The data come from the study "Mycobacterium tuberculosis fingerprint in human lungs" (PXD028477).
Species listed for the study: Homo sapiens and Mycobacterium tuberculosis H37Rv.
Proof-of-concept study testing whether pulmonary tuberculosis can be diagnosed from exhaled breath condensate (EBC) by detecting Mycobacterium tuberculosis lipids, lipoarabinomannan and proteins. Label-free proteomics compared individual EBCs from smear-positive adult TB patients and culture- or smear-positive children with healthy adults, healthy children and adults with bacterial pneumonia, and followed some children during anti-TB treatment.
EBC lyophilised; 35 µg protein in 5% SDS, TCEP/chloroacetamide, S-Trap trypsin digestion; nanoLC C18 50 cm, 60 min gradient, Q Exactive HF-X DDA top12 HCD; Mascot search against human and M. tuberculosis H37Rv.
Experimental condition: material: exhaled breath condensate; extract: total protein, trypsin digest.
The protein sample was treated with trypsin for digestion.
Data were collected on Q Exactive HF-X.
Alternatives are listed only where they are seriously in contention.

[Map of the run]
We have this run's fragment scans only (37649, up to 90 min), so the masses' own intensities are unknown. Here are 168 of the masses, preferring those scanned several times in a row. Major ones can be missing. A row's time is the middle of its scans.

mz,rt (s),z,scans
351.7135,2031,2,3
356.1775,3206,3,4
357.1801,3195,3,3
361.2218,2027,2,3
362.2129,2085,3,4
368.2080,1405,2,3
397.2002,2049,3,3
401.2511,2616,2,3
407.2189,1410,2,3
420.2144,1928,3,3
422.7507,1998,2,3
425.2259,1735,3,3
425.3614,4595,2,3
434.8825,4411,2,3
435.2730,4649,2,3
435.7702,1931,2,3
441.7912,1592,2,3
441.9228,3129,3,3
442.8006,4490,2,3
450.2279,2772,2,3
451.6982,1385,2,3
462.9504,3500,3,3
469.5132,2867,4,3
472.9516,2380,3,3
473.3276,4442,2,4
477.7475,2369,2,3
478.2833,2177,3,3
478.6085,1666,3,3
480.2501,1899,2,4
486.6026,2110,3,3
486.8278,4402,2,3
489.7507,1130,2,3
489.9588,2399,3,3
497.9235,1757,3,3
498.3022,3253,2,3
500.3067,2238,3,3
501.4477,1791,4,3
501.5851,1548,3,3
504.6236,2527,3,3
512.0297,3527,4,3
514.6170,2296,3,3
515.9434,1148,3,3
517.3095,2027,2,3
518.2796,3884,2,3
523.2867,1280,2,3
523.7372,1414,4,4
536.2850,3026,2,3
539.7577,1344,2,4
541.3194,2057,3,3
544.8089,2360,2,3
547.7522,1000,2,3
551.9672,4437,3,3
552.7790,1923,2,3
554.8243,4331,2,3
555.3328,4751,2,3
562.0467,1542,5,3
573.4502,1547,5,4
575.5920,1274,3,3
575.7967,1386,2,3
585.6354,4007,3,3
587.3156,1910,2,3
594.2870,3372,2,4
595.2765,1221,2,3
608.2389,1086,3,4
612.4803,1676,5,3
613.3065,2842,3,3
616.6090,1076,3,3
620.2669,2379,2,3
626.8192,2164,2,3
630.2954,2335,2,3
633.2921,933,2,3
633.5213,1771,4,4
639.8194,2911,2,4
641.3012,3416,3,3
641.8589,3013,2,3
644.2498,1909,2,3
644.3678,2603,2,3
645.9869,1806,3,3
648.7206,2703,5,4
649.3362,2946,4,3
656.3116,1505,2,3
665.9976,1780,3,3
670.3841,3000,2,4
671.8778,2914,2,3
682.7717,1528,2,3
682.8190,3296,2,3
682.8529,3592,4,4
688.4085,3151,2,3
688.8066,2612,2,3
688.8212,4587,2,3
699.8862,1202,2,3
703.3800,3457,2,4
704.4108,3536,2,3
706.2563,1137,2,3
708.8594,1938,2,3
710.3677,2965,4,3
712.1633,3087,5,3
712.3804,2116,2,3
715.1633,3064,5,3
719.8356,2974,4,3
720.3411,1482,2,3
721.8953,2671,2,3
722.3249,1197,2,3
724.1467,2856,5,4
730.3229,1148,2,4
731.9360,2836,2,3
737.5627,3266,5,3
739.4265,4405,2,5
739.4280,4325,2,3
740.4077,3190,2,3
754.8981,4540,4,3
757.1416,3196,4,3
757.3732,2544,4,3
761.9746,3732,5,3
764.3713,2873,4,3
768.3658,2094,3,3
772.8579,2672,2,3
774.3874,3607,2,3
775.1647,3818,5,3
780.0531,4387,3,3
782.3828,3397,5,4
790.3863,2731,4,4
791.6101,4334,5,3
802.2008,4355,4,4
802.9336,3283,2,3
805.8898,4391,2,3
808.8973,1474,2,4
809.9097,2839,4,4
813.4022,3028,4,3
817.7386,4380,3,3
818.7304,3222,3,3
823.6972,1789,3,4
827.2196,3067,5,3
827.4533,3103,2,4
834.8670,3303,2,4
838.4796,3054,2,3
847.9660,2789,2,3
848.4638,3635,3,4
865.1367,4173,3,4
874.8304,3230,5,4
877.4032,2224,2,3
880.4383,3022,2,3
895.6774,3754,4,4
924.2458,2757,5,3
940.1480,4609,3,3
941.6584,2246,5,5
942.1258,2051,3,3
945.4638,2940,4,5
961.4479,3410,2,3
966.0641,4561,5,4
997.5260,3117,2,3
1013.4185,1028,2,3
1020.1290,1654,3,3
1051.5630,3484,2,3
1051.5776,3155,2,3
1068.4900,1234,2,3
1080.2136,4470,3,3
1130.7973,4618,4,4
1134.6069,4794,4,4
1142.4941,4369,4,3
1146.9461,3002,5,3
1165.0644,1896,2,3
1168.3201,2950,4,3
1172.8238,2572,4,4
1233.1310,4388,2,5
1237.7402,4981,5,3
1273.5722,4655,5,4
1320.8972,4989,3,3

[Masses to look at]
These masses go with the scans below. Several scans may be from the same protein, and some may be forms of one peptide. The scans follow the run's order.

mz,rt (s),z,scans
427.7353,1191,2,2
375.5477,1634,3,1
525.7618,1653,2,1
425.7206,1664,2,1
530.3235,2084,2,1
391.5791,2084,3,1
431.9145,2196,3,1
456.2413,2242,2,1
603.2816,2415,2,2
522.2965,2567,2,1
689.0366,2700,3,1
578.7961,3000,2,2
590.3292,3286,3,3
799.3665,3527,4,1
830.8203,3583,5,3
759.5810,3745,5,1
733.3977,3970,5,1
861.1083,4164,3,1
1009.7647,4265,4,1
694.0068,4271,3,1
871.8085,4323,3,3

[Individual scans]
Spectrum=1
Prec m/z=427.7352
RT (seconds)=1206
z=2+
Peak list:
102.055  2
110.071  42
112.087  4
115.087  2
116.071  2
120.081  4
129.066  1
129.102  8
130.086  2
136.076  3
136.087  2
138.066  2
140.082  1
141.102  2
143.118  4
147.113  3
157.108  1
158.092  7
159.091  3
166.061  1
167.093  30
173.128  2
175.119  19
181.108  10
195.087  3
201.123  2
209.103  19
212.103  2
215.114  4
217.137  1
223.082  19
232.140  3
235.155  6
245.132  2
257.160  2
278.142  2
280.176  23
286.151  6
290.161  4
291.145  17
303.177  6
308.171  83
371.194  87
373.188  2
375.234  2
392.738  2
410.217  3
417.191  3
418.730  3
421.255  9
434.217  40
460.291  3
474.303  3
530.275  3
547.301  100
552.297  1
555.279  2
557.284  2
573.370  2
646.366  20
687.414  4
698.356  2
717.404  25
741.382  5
Peak assignments: no assignments
Rank 1: no peptide assigned

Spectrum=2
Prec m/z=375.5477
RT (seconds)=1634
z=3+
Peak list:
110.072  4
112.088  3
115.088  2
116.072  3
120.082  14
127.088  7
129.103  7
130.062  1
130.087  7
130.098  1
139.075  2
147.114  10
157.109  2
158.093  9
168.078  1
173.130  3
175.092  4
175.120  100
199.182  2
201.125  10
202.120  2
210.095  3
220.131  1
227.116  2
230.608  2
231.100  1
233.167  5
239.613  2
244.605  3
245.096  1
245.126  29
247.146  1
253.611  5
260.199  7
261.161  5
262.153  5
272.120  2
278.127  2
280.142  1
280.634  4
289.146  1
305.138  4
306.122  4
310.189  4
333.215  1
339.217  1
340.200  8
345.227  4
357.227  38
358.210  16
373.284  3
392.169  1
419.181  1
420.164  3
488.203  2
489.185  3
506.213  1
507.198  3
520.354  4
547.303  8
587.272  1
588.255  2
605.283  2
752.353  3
Peak assignments:
147.11  y(1)+ +K
260.20  y(2)+ +I
373.28  y(3)+ +L
520.35  y(4)+ +F
506.21  b(5)+
253.61  b(5)++
605.28  b(6)+ +V
752.35  b(7)+ +F
129.10  y(1)-H2O+
130.09  y(1)-NH3+
168.08  b(2)-H2O+
305.14  b(3)-H2O+
306.12  b(3)-NH3+
419.18  b(4)-H2O+
420.16  b(4)-NH3+
210.10  b(4)-H2O++
488.20  b(5)-H2O+
489.19  b(5)-NH3+
244.61  b(5)-H2O++
245.10  b(5)-NH3++
587.27  b(6)-H2O+
588.26  b(6)-NH3+
158.09  a(2)+
110.07  immonium H
120.08  immonium F
Rank 1: QGHNS[-18.0106]VFLIK - 85%
Protein: Hemopexin (HPX, P02790)

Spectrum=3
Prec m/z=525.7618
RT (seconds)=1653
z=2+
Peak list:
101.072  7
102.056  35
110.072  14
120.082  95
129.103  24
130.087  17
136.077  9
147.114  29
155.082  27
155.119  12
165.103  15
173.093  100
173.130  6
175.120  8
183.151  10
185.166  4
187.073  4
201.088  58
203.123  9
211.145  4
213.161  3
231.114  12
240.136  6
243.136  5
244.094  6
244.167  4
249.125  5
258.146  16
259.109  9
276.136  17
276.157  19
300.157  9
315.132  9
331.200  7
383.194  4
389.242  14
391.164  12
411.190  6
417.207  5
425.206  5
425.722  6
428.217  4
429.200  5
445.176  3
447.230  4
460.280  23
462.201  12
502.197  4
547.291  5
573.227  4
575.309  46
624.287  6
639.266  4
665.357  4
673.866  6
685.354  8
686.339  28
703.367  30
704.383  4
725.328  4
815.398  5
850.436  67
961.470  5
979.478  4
Peak assignments:
147.11  y(1)+ +K
276.16  y(2)+ +E
389.24  y(3)+ +L
460.28  y(4)+ +A
575.31  y(5)+ +D
703.37  y(6)+ +Q
850.44  y(7)+ +F
425.72  y(7)++
979.48  y(8)+ +E
201.09  b(2)+ +AE
129.10  y(1)-H2O+
130.09  y(1)-NH3+
258.15  y(2)-H2O+
685.35  y(6)-H2O+
686.34  y(6)-NH3+
417.21  y(7)-NH3++
961.47  y(8)-H2O+
173.09  a(2)+
187.07  DA internal
243.14  LE internal
244.09  QD internal
276.14  FQ internal
300.16  DAL internal
315.13  QDA internal
391.16  FQD internal
428.22  QDAL internal
429.20  DALE internal
462.20  FQDA internal
101.07  immonium Q
102.06  immonium E
120.08  immonium F
Rank 1: AEFQDALEK - 99%
Protein: Complement C4-A (C4A, P0C0L4) (or a close relative)

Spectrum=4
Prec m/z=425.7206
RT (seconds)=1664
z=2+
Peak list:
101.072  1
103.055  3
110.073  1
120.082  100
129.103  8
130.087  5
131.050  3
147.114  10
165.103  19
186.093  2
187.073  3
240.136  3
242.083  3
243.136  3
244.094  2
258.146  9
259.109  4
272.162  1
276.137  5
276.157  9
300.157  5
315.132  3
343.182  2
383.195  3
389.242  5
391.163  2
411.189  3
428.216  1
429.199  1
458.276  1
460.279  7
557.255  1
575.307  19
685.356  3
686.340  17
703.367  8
Compared with scan 3, the neutral mass is about 200.08 Da lighter. Recurring here: scan 3's y(1)+, y(2)+, y(3)+, y(4)+, y(5)+ and y(6)+.
Peak assignments:
147.11  y(1)+ +K
276.16  y(2)+ +E
389.24  y(3)+ +L
460.28  y(4)+ +A
575.31  y(5)+ +D
703.37  y(6)+ +Q
276.14  b(2)+ +FQ
391.16  b(3)+ +D
129.10  y(1)-H2O+
130.09  y(1)-NH3+
258.15  y(2)-H2O+
685.36  y(6)-H2O+
686.34  y(6)-NH3+
343.18  y(6)-H2O++
259.11  b(2)-NH3+
187.07  DA internal
243.14  LE internal
244.09  QD internal
300.16  DAL internal
315.13  QDA internal
428.22  QDAL internal
429.20  DALE internal
101.07  immonium Q
120.08  immonium F
Rank 1: FQDALEK - 99%
Protein: Complement C4-A (C4A, P0C0L4) (or a close relative)

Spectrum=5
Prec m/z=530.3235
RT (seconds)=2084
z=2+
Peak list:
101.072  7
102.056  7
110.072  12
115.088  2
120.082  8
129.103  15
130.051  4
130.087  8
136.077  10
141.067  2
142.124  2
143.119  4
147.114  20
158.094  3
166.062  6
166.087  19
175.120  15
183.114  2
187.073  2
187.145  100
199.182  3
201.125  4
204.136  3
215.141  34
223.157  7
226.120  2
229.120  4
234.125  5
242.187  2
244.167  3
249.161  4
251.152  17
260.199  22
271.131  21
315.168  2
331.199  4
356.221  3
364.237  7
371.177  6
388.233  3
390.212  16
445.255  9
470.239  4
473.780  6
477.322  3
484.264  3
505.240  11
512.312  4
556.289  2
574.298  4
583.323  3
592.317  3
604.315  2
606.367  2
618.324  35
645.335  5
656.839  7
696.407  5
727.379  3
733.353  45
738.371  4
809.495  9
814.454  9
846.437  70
Peak assignments:
147.11  y(1)+ +K
204.14  y(2)+ +G
470.24  y(4)+ +HE
583.32  y(5)+ +L
696.41  y(6)+ +L
809.50  y(7)+ +L
473.78  y(8)++ +H
251.15  b(2)+ +LH
364.24  b(3)+ +L
477.32  b(4)+ +L
129.10  y(1)-H2O+
130.09  y(1)-NH3+
315.17  y(3)-H2O+
223.16  a(2)+
102.06  immonium E
110.07  immonium H
Rank 1: LHLLLHEGK - 99%
Protein: Complement C4-A (C4A, P0C0L4) (or a close relative)

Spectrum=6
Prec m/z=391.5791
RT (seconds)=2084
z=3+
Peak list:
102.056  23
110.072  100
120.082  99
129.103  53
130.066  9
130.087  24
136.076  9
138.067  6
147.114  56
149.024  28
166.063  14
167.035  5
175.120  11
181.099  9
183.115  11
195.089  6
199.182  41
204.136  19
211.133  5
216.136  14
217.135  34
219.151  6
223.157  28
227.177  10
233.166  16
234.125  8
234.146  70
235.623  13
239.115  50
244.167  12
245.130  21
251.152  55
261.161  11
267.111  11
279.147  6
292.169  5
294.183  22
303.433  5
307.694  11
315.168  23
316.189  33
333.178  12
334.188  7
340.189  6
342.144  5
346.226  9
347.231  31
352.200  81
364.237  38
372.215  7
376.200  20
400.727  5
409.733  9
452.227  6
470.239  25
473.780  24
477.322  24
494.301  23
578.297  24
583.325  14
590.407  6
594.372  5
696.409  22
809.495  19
Against scan 5, the neutral mass is about 113.08 Da heavier. Recurring here: scan 5's y(1)+, y(2)+, y(4)+, y(5)+, y(6)+, y(7)+ and y(8)++. Shifted by that mass: scan 5's b(2)+ to 364.24 (b(3)+ here), b(3)+ to 477.32 (b(4)+ here), b(4)+ to 590.41 (b(5)+ here).
Peak assignments:
147.11  y(1)+ +K
204.14  y(2)+ +G
333.18  y(3)+ +E
470.24  y(4)+ +H
235.62  y(4)++
583.33  y(5)+ +L
292.17  y(5)++
696.41  y(6)+ +L
809.50  y(7)+ +L
473.78  y(8)++ +H
316.19  y(8)+++
227.18  b(2)+ +LL
364.24  b(3)+ +H
477.32  b(4)+ +L
590.41  b(5)+ +L
129.10  y(1)-H2O+
130.09  y(1)-NH3+
315.17  y(3)-H2O+
452.23  y(4)-H2O+
346.23  b(3)-H2O+
199.18  a(2)+
102.06  immonium E
110.07  immonium H
Rank 1: LLHLLLHEGK - 99%
Protein: Complement C4-A (C4A, P0C0L4) (or a close relative)

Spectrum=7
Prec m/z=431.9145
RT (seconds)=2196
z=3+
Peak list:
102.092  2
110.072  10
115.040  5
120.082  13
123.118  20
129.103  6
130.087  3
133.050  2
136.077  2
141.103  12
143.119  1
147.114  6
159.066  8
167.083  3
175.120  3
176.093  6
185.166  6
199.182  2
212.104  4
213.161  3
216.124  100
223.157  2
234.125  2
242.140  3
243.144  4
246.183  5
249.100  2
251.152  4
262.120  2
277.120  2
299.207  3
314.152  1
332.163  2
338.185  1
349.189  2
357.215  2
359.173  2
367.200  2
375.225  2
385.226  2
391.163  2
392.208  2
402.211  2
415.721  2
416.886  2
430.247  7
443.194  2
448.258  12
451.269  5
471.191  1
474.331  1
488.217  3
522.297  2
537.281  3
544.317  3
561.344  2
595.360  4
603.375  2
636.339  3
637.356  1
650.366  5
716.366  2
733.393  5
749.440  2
Peak assignments:
147.11  y(1)+ +K
246.18  y(2)+ +V
375.23  y(3)+ +E
522.30  y(4)+ +F
636.34  y(5)+ +N
733.39  y(6)+ +P
367.20  y(6)++
349.19  b(2)+ +K[+57.0215]Y
448.26  b(3)+ +V
561.34  b(4)+ +L
129.10  y(1)-H2O+
130.09  y(1)-NH3+
357.22  y(3)-H2O+
716.37  y(6)-NH3+
332.16  b(2)-NH3+
430.25  b(3)-H2O+
544.32  b(4)-NH3+
359.17  PNF internal
391.16  NFE internal
488.22  PNFE internal
120.08  immonium F
136.08  immonium Y
Rank 1: K[+57.0215]YVLPNFEVK - 55% or [+57.0215]-KYVLPNFEVK - 20%
The fragments leave the site open.
Protein: Complement C4-A (C4A, P0C0L4) (or a close relative), if the peptide is right

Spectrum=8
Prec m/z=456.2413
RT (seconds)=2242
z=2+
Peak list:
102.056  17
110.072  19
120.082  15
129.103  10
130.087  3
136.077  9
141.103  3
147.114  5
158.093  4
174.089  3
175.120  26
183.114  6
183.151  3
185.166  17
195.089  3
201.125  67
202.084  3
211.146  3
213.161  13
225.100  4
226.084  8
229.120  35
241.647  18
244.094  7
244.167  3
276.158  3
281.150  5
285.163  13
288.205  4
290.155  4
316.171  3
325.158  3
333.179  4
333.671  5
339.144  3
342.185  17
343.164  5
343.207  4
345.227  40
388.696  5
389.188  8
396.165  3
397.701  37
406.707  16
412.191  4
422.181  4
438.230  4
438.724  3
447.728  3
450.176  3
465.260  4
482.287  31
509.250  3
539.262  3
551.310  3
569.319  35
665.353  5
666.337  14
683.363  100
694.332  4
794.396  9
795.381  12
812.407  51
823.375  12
Peak assignments:
175.12  y(1)+ +R
288.21  y(2)+ +L
345.23  y(3)+ +G
482.29  y(4)+ +H
241.65  y(4)++
569.32  y(5)+ +S
285.16  y(5)++
683.36  y(6)+ +N
342.19  y(6)++
812.41  y(7)+ +E
406.71  y(7)++
229.12  b(2)+ +VE
343.16  b(3)+ +N
158.09  y(1)-NH3+
465.26  y(4)-NH3+
551.31  y(5)-H2O+
276.16  y(5)-H2O++
665.35  y(6)-H2O+
666.34  y(6)-NH3+
333.18  y(6)-H2O++
333.67  y(6)-NH3++
794.40  y(7)-H2O+
795.38  y(7)-NH3+
397.70  y(7)-H2O++
201.13  a(2)+
447.73  p-NH3++
174.09  NS-CO internal
195.09  HG internal
202.08  NS internal
225.10  SH internal
226.08  EN-H2O internal
244.09  EN internal
339.14  NSH internal
396.17  NSHG internal
102.06  immonium E
110.07  immonium H
Rank 1: VENSHGLR - 99%
Protein: Complement C4-A (C4A, P0C0L4) (or a close relative)

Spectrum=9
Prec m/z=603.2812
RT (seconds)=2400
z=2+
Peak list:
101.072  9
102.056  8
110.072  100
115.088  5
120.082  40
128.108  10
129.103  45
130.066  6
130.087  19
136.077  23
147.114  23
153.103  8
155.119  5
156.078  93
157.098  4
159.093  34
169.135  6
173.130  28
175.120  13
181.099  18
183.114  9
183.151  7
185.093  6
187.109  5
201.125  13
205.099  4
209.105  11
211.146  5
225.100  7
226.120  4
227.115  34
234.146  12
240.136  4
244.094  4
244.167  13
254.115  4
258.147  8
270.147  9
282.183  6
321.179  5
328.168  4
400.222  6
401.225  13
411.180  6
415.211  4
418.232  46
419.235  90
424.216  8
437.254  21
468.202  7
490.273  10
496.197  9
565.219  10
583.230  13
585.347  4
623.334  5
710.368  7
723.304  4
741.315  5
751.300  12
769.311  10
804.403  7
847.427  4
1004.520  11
Peak assignments:
156.08  y(1)+ +H
227.12  y(2)+ +A
437.25  y(4)+ +PI
623.33  y(5)+ +W
710.37  y(6)+ +S
847.43  y(7)+ +H
424.22  y(7)++
496.20  b(4)+
583.23  b(5)+ +S
769.31  b(6)+ +W
209.11  y(2)-H2O+
415.21  y(7)-H2O++
565.22  b(5)-H2O+
751.30  b(6)-H2O+
468.20  a(4)+
741.32  a(6)+
282.18  PIA internal
411.18  WHS internal
110.07  immonium H
159.09  immonium W
Rank 1: DGWHSWPIAH - 99%
Protein: Hemopexin (HPX, P02790)

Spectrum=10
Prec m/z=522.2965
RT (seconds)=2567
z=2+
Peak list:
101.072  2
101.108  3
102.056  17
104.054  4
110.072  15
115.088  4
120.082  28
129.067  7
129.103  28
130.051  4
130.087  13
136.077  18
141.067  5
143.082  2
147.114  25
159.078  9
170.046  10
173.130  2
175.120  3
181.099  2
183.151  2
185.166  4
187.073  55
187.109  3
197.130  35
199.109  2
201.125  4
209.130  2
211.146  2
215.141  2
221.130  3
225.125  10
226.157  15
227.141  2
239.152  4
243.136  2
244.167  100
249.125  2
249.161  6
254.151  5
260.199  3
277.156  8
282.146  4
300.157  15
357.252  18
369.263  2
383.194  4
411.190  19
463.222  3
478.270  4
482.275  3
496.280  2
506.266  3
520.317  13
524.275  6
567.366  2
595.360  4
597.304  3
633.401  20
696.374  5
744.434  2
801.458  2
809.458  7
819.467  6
Peak assignments:
147.11  y(1)+ +K
244.17  y(2)+ +P
357.25  y(3)+ +L
520.32  y(4)+ +Y
633.40  y(5)+ +L
744.43  y(6)+ +E[-18.0106]
801.46  y(7)+ +G
243.14  b(2)+ +EI
300.16  b(3)+ +G
411.19  b(4)+ +E[-18.0106]
524.28  b(5)+ +L
129.10  y(1)-H2O+
130.09  y(1)-NH3+
226.16  y(2)-H2O+
227.14  y(2)-NH3+
225.13  b(2)-H2O+
282.15  b(3)-H2O+
506.27  b(5)-H2O+
102.06  a(1)+
215.14  a(2)+
383.19  a(4)+
496.28  a(5)+
183.15  LP-CO internal
211.15  LP internal
249.16  LY-CO internal
277.16  LY internal
101.11  immonium K
136.08  immonium Y
Rank 1: EIGE[-18.0106]LYLPK - 80% or E[-18.0106]IGELYLPK - 5%
The fragments leave the site open.
Protein: Alpha-1-antichymotrypsin (SERPINA3, P01011)

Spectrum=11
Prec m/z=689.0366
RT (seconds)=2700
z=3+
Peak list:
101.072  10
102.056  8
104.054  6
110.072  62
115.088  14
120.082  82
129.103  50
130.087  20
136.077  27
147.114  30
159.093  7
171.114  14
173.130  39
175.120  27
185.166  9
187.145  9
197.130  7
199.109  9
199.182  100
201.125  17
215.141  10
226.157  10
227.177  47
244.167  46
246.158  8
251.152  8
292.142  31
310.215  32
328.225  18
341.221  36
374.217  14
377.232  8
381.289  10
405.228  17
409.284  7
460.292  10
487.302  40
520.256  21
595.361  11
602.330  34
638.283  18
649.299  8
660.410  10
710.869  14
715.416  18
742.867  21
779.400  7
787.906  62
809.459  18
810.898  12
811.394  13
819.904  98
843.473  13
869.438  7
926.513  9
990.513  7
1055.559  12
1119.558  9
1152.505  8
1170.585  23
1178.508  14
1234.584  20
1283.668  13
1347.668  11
Peak assignments:
175.12  y(1)+ +R
246.16  y(2)+ +A
374.22  y(3)+ +Q
487.30  y(4)+ +I
602.33  y(5)+ +D
715.42  y(6)+ +L
843.47  y(7)+ +Q
990.51  y(8)+ +M[+15.9949]
1119.56  y(9)+ +E
1234.58  y(10)+ +D
1347.67  y(11)+ +L
742.87  y(12)++ +H
819.90  y(14)++ +PG
869.44  y(15)++ +V
227.18  b(2)+ +IL
328.23  b(3)+ +T
926.51  y(8)-CH4SO+
1055.56  y(9)-CH4SO+
1170.59  y(10)-CH4SO+
1283.67  y(11)-CH4SO+
710.87  y(12)-CH4SO++
787.91  y(14)-CH4SO++
810.90  y(14)-H2O++
811.39  y(14)-NH3++
310.22  b(3)-H2O+
409.28  b(4)-H2O+
199.18  a(2)+
173.13  TV-CO internal
187.15  LT-CO internal
197.13  VP internal
201.13  TV internal
215.14  LT internal
251.15  HL internal
292.14  PGH internal
405.23  PGHL internal
520.26  PGHLD internal
649.30  PGHLDE internal
101.07  immonium Q
102.06  immonium E
104.05  immonium M
110.07  immonium H
Rank 1: ILTVPGHLDEM[+15.9949]QLDIQAR - 99%
Protein: Complement C4-A (C4A, P0C0L4) (or a close relative)

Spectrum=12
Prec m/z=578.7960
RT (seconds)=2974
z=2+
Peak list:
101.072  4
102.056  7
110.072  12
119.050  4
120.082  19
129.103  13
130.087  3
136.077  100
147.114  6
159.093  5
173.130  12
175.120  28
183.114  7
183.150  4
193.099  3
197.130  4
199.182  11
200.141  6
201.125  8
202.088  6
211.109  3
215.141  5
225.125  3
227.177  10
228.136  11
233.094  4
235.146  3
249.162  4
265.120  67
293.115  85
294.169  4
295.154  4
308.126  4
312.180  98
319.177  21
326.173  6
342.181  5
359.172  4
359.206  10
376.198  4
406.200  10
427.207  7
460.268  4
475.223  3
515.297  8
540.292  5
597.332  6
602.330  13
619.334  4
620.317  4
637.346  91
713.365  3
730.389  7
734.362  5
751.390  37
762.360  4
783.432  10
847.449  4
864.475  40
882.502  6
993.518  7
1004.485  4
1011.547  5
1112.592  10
Peak assignments:
175.12  y(1)+ +R
312.18  y(2)+ +H
427.21  y(3)+ +D
540.29  y(4)+ +L
637.35  y(5)+ +P
319.18  y(5)++
751.39  y(6)+ +N
376.20  y(6)++
864.48  y(7)+ +L
993.52  y(8)+ +E
293.12  b(2)+ +YE
406.20  b(3)+ +L
730.39  b(6)+ +NPL
294.17  y(2)-H2O+
295.15  y(2)-NH3+
619.33  y(5)-H2O+
620.32  y(5)-NH3+
734.36  y(6)-NH3+
847.45  y(7)-NH3+
265.12  a(2)+
200.14  LN-CO internal
228.14  LN internal
326.17  PLD internal
102.06  immonium E
110.07  immonium H
136.08  immonium Y
Rank 1: YELNPLDHR - 99%
Protein: Complement C4-A (C4A, P0C0L4) (or a close relative)

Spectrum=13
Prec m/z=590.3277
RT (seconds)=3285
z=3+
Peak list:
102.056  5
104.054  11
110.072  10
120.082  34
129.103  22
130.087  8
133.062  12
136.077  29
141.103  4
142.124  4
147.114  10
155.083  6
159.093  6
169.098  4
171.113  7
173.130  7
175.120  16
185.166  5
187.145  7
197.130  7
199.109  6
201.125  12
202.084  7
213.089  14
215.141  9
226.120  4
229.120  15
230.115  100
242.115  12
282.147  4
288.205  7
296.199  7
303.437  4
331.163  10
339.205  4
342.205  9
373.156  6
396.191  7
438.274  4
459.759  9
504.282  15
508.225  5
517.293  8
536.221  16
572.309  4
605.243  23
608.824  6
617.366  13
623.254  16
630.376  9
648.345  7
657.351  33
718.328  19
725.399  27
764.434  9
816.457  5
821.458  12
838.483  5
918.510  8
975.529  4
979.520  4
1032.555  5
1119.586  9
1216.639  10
Peak assignments:
175.12  y(1)+ +R
504.28  y(4)+ +SIE
617.37  y(5)+ +L
764.43  y(6)+ +F
821.46  y(7)+ +G
918.51  y(8)+ +P
459.76  y(8)++
975.53  y(9)+ +G
1032.56  y(10)+ +G
1119.59  y(11)+ +S
1216.64  y(12)+ +P
608.82  y(12)++
657.35  y(13)++ +P
215.14  b(2)+ +LT
648.35  y(13)-H2O++
197.13  b(2)-H2O+
296.20  b(3)-H2O+
438.27  b(5)-H2O+
187.15  a(2)+
202.08  SGG internal
242.12  PSG internal
282.15  PPS internal
339.21  VAAP internal
396.19  PPSGG internal
102.06  immonium E
120.08  immonium F
Rank 1: LTVAAPPSGGPGFLSIER - 99%
Protein: Complement C4-A (C4A, P0C0L4) (or a close relative)

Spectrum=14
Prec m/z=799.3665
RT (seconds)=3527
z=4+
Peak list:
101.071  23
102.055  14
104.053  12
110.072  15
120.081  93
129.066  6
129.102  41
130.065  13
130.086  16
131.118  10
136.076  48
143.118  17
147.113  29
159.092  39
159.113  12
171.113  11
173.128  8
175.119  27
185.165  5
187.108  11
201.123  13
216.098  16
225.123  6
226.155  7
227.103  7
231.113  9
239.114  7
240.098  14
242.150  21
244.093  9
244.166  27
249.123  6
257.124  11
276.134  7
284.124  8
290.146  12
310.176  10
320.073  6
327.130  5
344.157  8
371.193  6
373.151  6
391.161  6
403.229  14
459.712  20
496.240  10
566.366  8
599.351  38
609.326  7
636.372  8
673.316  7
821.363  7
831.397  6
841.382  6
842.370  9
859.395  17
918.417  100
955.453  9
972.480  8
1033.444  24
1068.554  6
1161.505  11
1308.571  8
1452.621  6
Peak assignments:
175.12  y(1)+ +R
290.15  y(2)+ +D
403.23  y(3)+ +L
599.35  y(5)+ +PV
821.36  y(6)+ +C[+119.0041]
918.42  y(7)+ +P
459.71  y(7)++
1033.44  y(8)+ +D
1161.51  y(9)+ +Q
1308.57  y(10)+ +F
1452.62  y(12)+ +GS
242.15  b(2)+ +LQ
371.19  b(3)+ +E
673.32  b(6)+ +TSN
859.40  b(7)+ +W
972.48  b(8)+ +L
225.12  b(2)-NH3+
841.38  b(7)-H2O+
842.37  b(7)-NH3+
955.45  b(8)-NH3+
831.40  a(7)+
173.13  LS-CO internal
201.12  LS internal
216.10  SQ internal
244.09  QD internal
257.12  QQ internal
276.13  FQ internal
320.07  PC[+119.0041] internal
344.16  SQQ internal
391.16  FQD internal
101.07  immonium Q
102.06  immonium E
120.08  immonium F
159.09  immonium W
Rank 1: LQETSNWLLSQQQADGSFQDPC[+119.0041]PVLDR - 90%
Protein: Complement C4-A (C4A, P0C0L4)

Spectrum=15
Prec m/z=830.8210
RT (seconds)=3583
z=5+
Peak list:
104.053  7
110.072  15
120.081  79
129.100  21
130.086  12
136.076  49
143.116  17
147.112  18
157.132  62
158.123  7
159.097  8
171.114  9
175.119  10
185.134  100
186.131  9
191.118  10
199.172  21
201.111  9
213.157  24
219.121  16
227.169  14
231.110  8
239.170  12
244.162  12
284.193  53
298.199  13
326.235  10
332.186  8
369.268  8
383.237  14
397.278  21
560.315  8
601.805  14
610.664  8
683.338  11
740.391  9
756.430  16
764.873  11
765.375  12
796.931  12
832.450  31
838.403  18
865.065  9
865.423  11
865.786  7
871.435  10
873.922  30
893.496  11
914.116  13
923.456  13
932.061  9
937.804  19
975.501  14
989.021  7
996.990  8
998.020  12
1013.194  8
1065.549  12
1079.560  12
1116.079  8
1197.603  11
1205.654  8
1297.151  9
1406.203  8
Peak assignments:
175.12  y(1)+ +R
560.32  y(5)+
756.43  y(7)+ +PV
893.50  y(8)+ +H
1065.55  y(10)+ +GD
601.81  y(11)++ +H
683.34  y(12)++ +Y
764.87  y(13)++ +Y
838.40  y(14)++ +F
873.92  y(15)++ +A
923.46  y(16)++ +V
996.99  y(17)++ +F
1205.65  b(11)+
740.39  b(13)++ +HH
796.93  b(14)++ +L
832.45  b(15)++ +A
998.02  b(18)++ +PSF
1079.56  b(19)++ +Y
1197.60  b(31)+++
989.02  b(18)-H2O++
110.07  immonium H
120.08  immonium F
136.08  immonium Y
765.38  y(13)++ iso1
Rank 1: RTLTSVSVFVDHHLAPSFYFVAFYYHGDHPVANSLR - 90%
Protein: Complement C4-A (C4A, P0C0L4) (or a close relative)

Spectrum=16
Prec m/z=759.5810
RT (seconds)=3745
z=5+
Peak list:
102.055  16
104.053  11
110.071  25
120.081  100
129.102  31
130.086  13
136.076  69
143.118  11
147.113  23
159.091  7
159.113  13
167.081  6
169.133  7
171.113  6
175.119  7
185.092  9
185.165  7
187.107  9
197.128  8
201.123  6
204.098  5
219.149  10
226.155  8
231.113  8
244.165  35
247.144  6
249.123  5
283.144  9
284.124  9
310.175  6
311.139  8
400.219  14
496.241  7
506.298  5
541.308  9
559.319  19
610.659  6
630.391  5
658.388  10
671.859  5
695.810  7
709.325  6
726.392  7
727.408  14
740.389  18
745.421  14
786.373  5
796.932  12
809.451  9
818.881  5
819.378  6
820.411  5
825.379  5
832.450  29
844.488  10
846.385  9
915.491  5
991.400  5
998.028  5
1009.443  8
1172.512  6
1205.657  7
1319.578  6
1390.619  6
Relative to scan 15, the neutral mass is about 356.20 Da lighter. The peaks in common include scan 15's b(11)+, b(13)++, b(14)++, b(15)++ and b(18)++. Shifted by that mass, divided by the ion's charge: that scan's y(15)++ to 695.81 (y(12)++ here), y(17)++ to 818.88 (y(14)++ here).
Peak assignments:
204.10  y(2)+ +AN
400.22  y(4)+ +PV
709.33  y(7)+ +GDH
846.39  y(8)+ +H
1009.44  y(9)+ +Y
1172.51  y(10)+ +Y
1319.58  y(11)+ +F
1390.62  y(12)+ +A
695.81  y(12)++
818.88  y(14)++ +FV
559.32  b(5)+
658.39  b(6)+ +V
745.42  b(7)+ +S
844.49  b(8)+ +V
1205.66  b(11)+ +FVD
671.86  b(12)++ +H
740.39  b(13)++ +H
796.93  b(14)++ +L
832.45  b(15)++ +A
998.03  b(18)++ +PSF
541.31  b(5)-H2O+
727.41  b(7)-H2O+
915.49  b(17)-H2O++
630.39  a(6)+
143.12  VA-CO internal
159.11  SV-CO internal
167.08  PS-H2O internal
169.13  PV-CO internal
171.11  VA internal
185.09  PS internal
187.11  SV internal
197.13  PV internal
219.15  VF-CO internal
247.14  VF internal
283.14  FY-CO internal
311.14  FY internal
110.07  immonium H
120.08  immonium F
136.08  immonium Y
819.38  y(14)++ iso1
Rank 1: RTLTSVSVFVDHHLAPSFYFVAFYYHGDHPVAN - 99%
Protein: Complement C4-A (C4A, P0C0L4) (or a close relative)

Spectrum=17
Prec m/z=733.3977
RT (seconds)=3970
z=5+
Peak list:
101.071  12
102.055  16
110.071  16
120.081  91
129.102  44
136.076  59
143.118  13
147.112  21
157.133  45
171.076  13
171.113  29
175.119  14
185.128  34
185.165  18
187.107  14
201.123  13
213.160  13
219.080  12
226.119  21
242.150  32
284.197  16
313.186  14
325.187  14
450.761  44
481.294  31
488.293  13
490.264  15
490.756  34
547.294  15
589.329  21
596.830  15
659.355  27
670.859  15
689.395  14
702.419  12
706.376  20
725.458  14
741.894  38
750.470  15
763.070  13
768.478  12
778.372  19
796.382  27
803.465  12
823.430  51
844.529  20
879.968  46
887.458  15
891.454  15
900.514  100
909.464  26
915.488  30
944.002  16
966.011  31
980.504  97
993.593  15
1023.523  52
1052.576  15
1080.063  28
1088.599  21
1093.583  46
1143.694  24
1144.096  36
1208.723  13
Peak assignments:
147.11  y(1)+ +K
659.36  y(6)+
670.86  y(12)++
706.38  y(13)++ +A
741.89  y(14)++ +A
823.43  y(15)++ +Y
879.97  y(16)++ +L
915.49  y(17)++ +A
966.01  y(18)++ +T
1023.52  y(19)++ +D
1080.06  y(20)++ +L
1144.10  y(22)++ +GA
763.07  y(22)+++
796.38  b(7)+
909.46  b(8)+ +L
980.50  b(9)+ +A
490.76  b(9)++
1093.58  b(10)+ +L
547.29  b(10)++
596.83  b(11)++ +V
129.10  y(1)-H2O+
187.11  y(2)-NH3+
778.37  b(7)-H2O+
891.45  b(8)-H2O+
944.00  b(19)-H2O++
143.12  VA-CO internal
157.13  LA-CO internal
171.11  VA internal
185.13  LA internal
185.17  LV-CO internal
201.12  SL internal
213.16  LV internal
242.15  ALG internal
284.20  ALV internal
313.19  ALGA internal
325.19  PLN internal
102.06  immonium E
110.07  immonium H
136.08  immonium Y
Rank 1: LHLETDSLALVALGALDTALYAAGSK[+57.0215]SHKPLNMGK - 25% or LHLETDSLALVALGALDTALYAAGSKSHK[+57.0215]PLNMGK - 25% or LHLETDSLALVALGALDTALYAAGSKSH[+57.0215]KPLNMGK - 15%
The fragments leave the site open.
Protein: Complement C4-A (C4A, P0C0L4) (or a close relative), if the peptide is right

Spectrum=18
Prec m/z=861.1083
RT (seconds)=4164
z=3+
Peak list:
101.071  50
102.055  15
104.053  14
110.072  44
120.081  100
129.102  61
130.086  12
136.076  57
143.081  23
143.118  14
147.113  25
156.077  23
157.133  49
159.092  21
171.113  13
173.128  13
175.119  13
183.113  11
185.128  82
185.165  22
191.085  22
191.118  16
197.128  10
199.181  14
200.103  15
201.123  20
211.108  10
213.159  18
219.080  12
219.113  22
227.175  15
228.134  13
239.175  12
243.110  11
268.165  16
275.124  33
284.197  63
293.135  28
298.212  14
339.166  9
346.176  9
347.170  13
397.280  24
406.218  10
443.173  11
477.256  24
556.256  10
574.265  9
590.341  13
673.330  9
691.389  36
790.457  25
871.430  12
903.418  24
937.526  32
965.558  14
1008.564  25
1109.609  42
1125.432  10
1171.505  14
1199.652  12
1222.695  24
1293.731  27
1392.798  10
Peak assignments:
156.08  y(1)+ +H
293.14  y(2)+ +H
406.22  y(3)+ +L
477.26  y(4)+ +A
590.34  y(5)+ +I
691.39  y(6)+ +T
790.46  y(7)+ +V
937.53  y(8)+ +F
1008.56  y(9)+ +A
1109.61  y(10)+ +T
1222.70  y(11)+ +L
1293.73  y(12)+ +A
1392.80  y(13)+ +V
219.08  b(2)+ +SM
574.27  b(6)+
673.33  b(7)+ +V
275.12  y(2)-H2O+
443.17  b(5)-H2O+
556.26  b(6)-H2O+
1171.51  b(12)-H2O+
191.09  a(2)+
228.13  GGL internal
243.11  QGG internal
284.20  VAL internal
298.21  IAL internal
101.07  immonium Q
102.06  immonium E
104.05  immonium M
110.07  immonium H
120.08  immonium F
Rank 1: SMQGGLVGNDETVALTAFVTIALHH - 99%
Protein: Complement C4-A (C4A, P0C0L4) (or a close relative)

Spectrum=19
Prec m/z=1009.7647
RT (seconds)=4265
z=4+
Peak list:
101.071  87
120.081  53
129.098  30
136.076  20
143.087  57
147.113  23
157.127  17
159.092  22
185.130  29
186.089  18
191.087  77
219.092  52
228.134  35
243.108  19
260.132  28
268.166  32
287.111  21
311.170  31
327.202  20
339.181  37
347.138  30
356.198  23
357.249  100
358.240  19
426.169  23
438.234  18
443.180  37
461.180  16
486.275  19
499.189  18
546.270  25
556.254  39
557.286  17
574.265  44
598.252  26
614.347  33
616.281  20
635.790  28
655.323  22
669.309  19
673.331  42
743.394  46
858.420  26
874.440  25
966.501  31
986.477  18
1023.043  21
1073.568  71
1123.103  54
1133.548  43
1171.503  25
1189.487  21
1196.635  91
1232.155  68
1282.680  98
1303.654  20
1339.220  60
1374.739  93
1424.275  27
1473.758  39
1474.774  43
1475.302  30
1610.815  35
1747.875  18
Compared with scan 18, the neutral mass is about 1454.73 Da heavier. Recurring here: scan 18's b(6)+ and b(7)+. Shifted by that mass: that scan's y(1)+ to 1610.82 (y(15)+ here), y(2)+ to 1747.88 (y(16)+ here).
Peak assignments:
147.11  y(1)+ +K
357.25  y(3)+ +PL
614.35  y(6)+ +GAE
743.39  y(7)+ +E
858.42  y(8)+ +D
986.48  y(9)+ +Q
1133.55  y(10)+ +F
1303.65  y(12)+ +AV
1473.76  y(14)+ +GL
1610.82  y(15)+ +H
1747.88  y(16)+ +H
874.44  y(16)++
966.50  y(18)++ +AL
1023.04  y(19)++ +I
1073.57  y(20)++ +T
1123.10  y(21)++ +V
1196.64  y(22)++ +F
1232.16  y(23)++ +A
1282.68  y(24)++ +T
1339.22  y(25)++ +L
1374.74  y(26)++ +A
1424.28  y(27)++ +V
347.14  b(3)+ +SMQ
461.18  b(5)+ +GG
574.27  b(6)+ +L
673.33  b(7)+ +V
556.25  b(6)-H2O+
655.32  b(7)-H2O+
1171.50  b(12)-H2O+
191.09  a(2)+
546.27  a(6)+
185.13  AL internal
186.09  QG internal
228.13  GGL internal
243.11  QGG internal
327.20  GGLV internal
101.07  immonium Q
120.08  immonium F
1474.77  y(14)+ iso1
Rank 1: SMQGGLVGNDETVALTAFVTIALHHGLAVFQDEGAEPLK - 99%
Protein: Complement C4-A (C4A, P0C0L4) (or a close relative)

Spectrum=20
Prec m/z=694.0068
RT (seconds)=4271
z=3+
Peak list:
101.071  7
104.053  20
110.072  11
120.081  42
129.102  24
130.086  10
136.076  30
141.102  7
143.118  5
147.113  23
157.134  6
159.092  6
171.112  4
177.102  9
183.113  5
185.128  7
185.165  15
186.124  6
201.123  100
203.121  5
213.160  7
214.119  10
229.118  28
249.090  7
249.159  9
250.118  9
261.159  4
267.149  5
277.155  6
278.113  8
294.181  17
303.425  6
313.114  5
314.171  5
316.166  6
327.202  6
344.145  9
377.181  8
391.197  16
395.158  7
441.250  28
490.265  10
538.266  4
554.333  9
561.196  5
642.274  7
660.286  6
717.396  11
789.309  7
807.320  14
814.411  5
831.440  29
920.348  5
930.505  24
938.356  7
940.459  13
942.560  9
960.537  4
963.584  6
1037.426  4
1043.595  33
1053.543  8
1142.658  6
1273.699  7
Peak assignments:
147.11  y(1)+ +K
294.18  y(2)+ +F
441.25  y(3)+ +F
554.33  y(4)+ +I
717.40  y(5)+ +Y
831.44  y(6)+ +N
930.51  y(7)+ +V
1043.60  y(8)+ +L
1142.66  y(9)+ +V
1273.70  y(10)+ +M
229.12  b(2)+ +DL
344.15  b(3)+ +D
660.29  b(6)+ +SQT
807.32  b(7)+ +M[+15.9949]
938.36  b(8)+ +M
1037.43  b(9)+ +V
129.10  y(1)-H2O+
130.09  y(1)-NH3+
277.16  y(2)-NH3+
814.41  y(6)-NH3+
642.27  b(6)-H2O+
789.31  b(7)-H2O+
920.35  b(8)-H2O+
201.12  a(2)+
185.17  VL-CO internal
186.12  VN-CO internal
213.16  VL internal
214.12  VN internal
249.09  TM[+15.9949] internal
250.12  NY-CO internal
261.16  IF internal
278.11  NY internal
327.20  LVN internal
377.18  VNY internal
391.20  NYI internal
490.27  LVNY internal
538.27  NYIF internal
101.07  immonium Q
104.05  immonium M
120.08  immonium F
136.08  immonium Y
Rank 1: DLDSQTM[+15.9949]MVLVNYIFFK - 99%
Protein: Alpha-1-antichymotrypsin (SERPINA3, P01011)

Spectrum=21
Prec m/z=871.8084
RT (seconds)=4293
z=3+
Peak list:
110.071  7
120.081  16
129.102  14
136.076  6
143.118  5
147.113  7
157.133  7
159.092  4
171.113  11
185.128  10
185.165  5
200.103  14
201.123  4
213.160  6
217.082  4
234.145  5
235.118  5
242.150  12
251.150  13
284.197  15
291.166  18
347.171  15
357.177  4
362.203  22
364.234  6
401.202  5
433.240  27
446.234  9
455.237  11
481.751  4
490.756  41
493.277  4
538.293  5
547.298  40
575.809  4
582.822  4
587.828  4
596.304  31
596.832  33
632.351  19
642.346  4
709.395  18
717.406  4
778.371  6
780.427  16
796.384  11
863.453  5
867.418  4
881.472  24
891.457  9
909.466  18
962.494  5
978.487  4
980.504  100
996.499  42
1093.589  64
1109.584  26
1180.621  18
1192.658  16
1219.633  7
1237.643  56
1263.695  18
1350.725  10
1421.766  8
Peak assignments:
147.11  y(1)+ +K
234.15  y(2)+ +S
291.17  y(3)+ +G
362.20  y(4)+ +A
433.24  y(5)+ +A
596.30  y(6)+ +Y
709.40  y(7)+ +L
780.43  y(8)+ +A
881.47  y(9)+ +T
996.50  y(10)+ +D
1109.58  y(11)+ +L
1180.62  y(12)+ +A
1237.64  y(13)+ +G
1350.73  y(14)+ +L
1421.77  y(15)+ +A
251.15  b(2)+ +LH
364.23  b(3)+ +L
493.28  b(4)+ +E
796.38  b(7)+ +TDS
909.47  b(8)+ +L
455.24  b(8)++
980.50  b(9)+ +A
490.76  b(9)++
1093.59  b(10)+ +L
547.30  b(10)++
1192.66  b(11)+ +V
596.83  b(11)++
1263.70  b(12)+ +A
632.35  b(12)++
717.41  b(14)++ +LG
129.10  y(1)-H2O+
978.49  y(10)-H2O+
1219.63  y(13)-H2O+
778.37  b(7)-H2O+
891.46  b(8)-H2O+
446.23  b(8)-H2O++
962.49  b(9)-H2O+
481.75  b(9)-H2O++
538.29  b(10)-H2O++
587.83  b(11)-H2O++
143.12  VA-CO internal
157.13  LA-CO internal
171.11  VA internal
185.13  LA internal
185.17  LV-CO internal
200.10  AAG internal
201.12  SL internal
213.16  LV internal
217.08  TD internal
242.15  ALG internal
284.20  ALV internal
357.18  GALD internal
401.20  ALDT internal
110.07  immonium H
136.08  immonium Y
Rank 1: LHLETDSLALVALGALDTALYAAGSK - 99%
Protein: Complement C4-A (C4A, P0C0L4) (or a close relative)

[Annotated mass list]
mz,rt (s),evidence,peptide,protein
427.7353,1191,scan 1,not assigned,-
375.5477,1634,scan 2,QGHNS[-18.0106]VFLIK,HPX
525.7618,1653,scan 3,AEFQDALEK,C4A (or a close relative)
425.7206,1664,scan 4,FQDALEK,C4A (or a close relative)
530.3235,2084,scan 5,LHLLLHEGK,C4A (or a close relative)
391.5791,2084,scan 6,LLHLLLHEGK,C4A (or a close relative)
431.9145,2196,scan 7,K[+57.0215]YVLPNFEVK (uncertain),"C4A (or a close relative), if the peptide is right"
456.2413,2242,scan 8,VENSHGLR,C4A (or a close relative)
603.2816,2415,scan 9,DGWHSWPIAH,HPX
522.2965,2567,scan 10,EIGE[-18.0106]LYLPK (site uncertain),SERPINA3
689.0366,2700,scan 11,ILTVPGHLDEM[+15.9949]QLDIQAR,C4A (or a close relative)
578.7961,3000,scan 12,YELNPLDHR,C4A (or a close relative)
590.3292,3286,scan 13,LTVAAPPSGGPGFLSIER,C4A (or a close relative)
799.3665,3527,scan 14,LQETSNWLLSQQQADGSFQDPC[+119.0041]PVLDR,C4A
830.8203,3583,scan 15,RTLTSVSVFVDHHLAPSFYFVAFYYHGDHPVANSLR,C4A (or a close relative)
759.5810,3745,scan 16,RTLTSVSVFVDHHLAPSFYFVAFYYHGDHPVAN,C4A (or a close relative)
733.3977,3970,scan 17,LHLETDSLALVALGALDTALYAAGSK[+57.0215]SHKPLNMGK (only a guess),"C4A (or a close relative), if the peptide is right"
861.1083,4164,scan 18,SMQGGLVGNDETVALTAFVTIALHH,C4A (or a close relative)
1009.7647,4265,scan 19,SMQGGLVGNDETVALTAFVTIALHHGLAVFQDEGAEPLK,C4A (or a close relative)
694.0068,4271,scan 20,DLDSQTM[+15.9949]MVLVNYIFFK,SERPINA3
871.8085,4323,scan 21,LHLETDSLALVALGALDTALYAAGSK,C4A (or a close relative)

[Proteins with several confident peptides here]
- Scans 2 and 9: 2 peptides of Hemopexin (HPX, P02790). These scans cover residues 103-112 and 290-299 of its 462 residues.
- Scans 3, 4, 5, 6, 8, 11, 12, 13, 14, 15, 16, 18, 19 and 21: 14 peptides of Complement C4-A (C4A, P0C0L4). These scans cover residues 178-185, 252-269, 317-325, 460-477, 524-559, 589-614, 946-954, 1100-1165 and 1269-1278 of its 1744 residues. 13 of the peptides could also come from a close relative. Scans 7 and 17 may belong here too.
- Scans 10 and 20: 2 peptides of Alpha-1-antichymotrypsin (SERPINA3, P01011). These scans cover residues 198-214 and 307-315 of its 423 residues.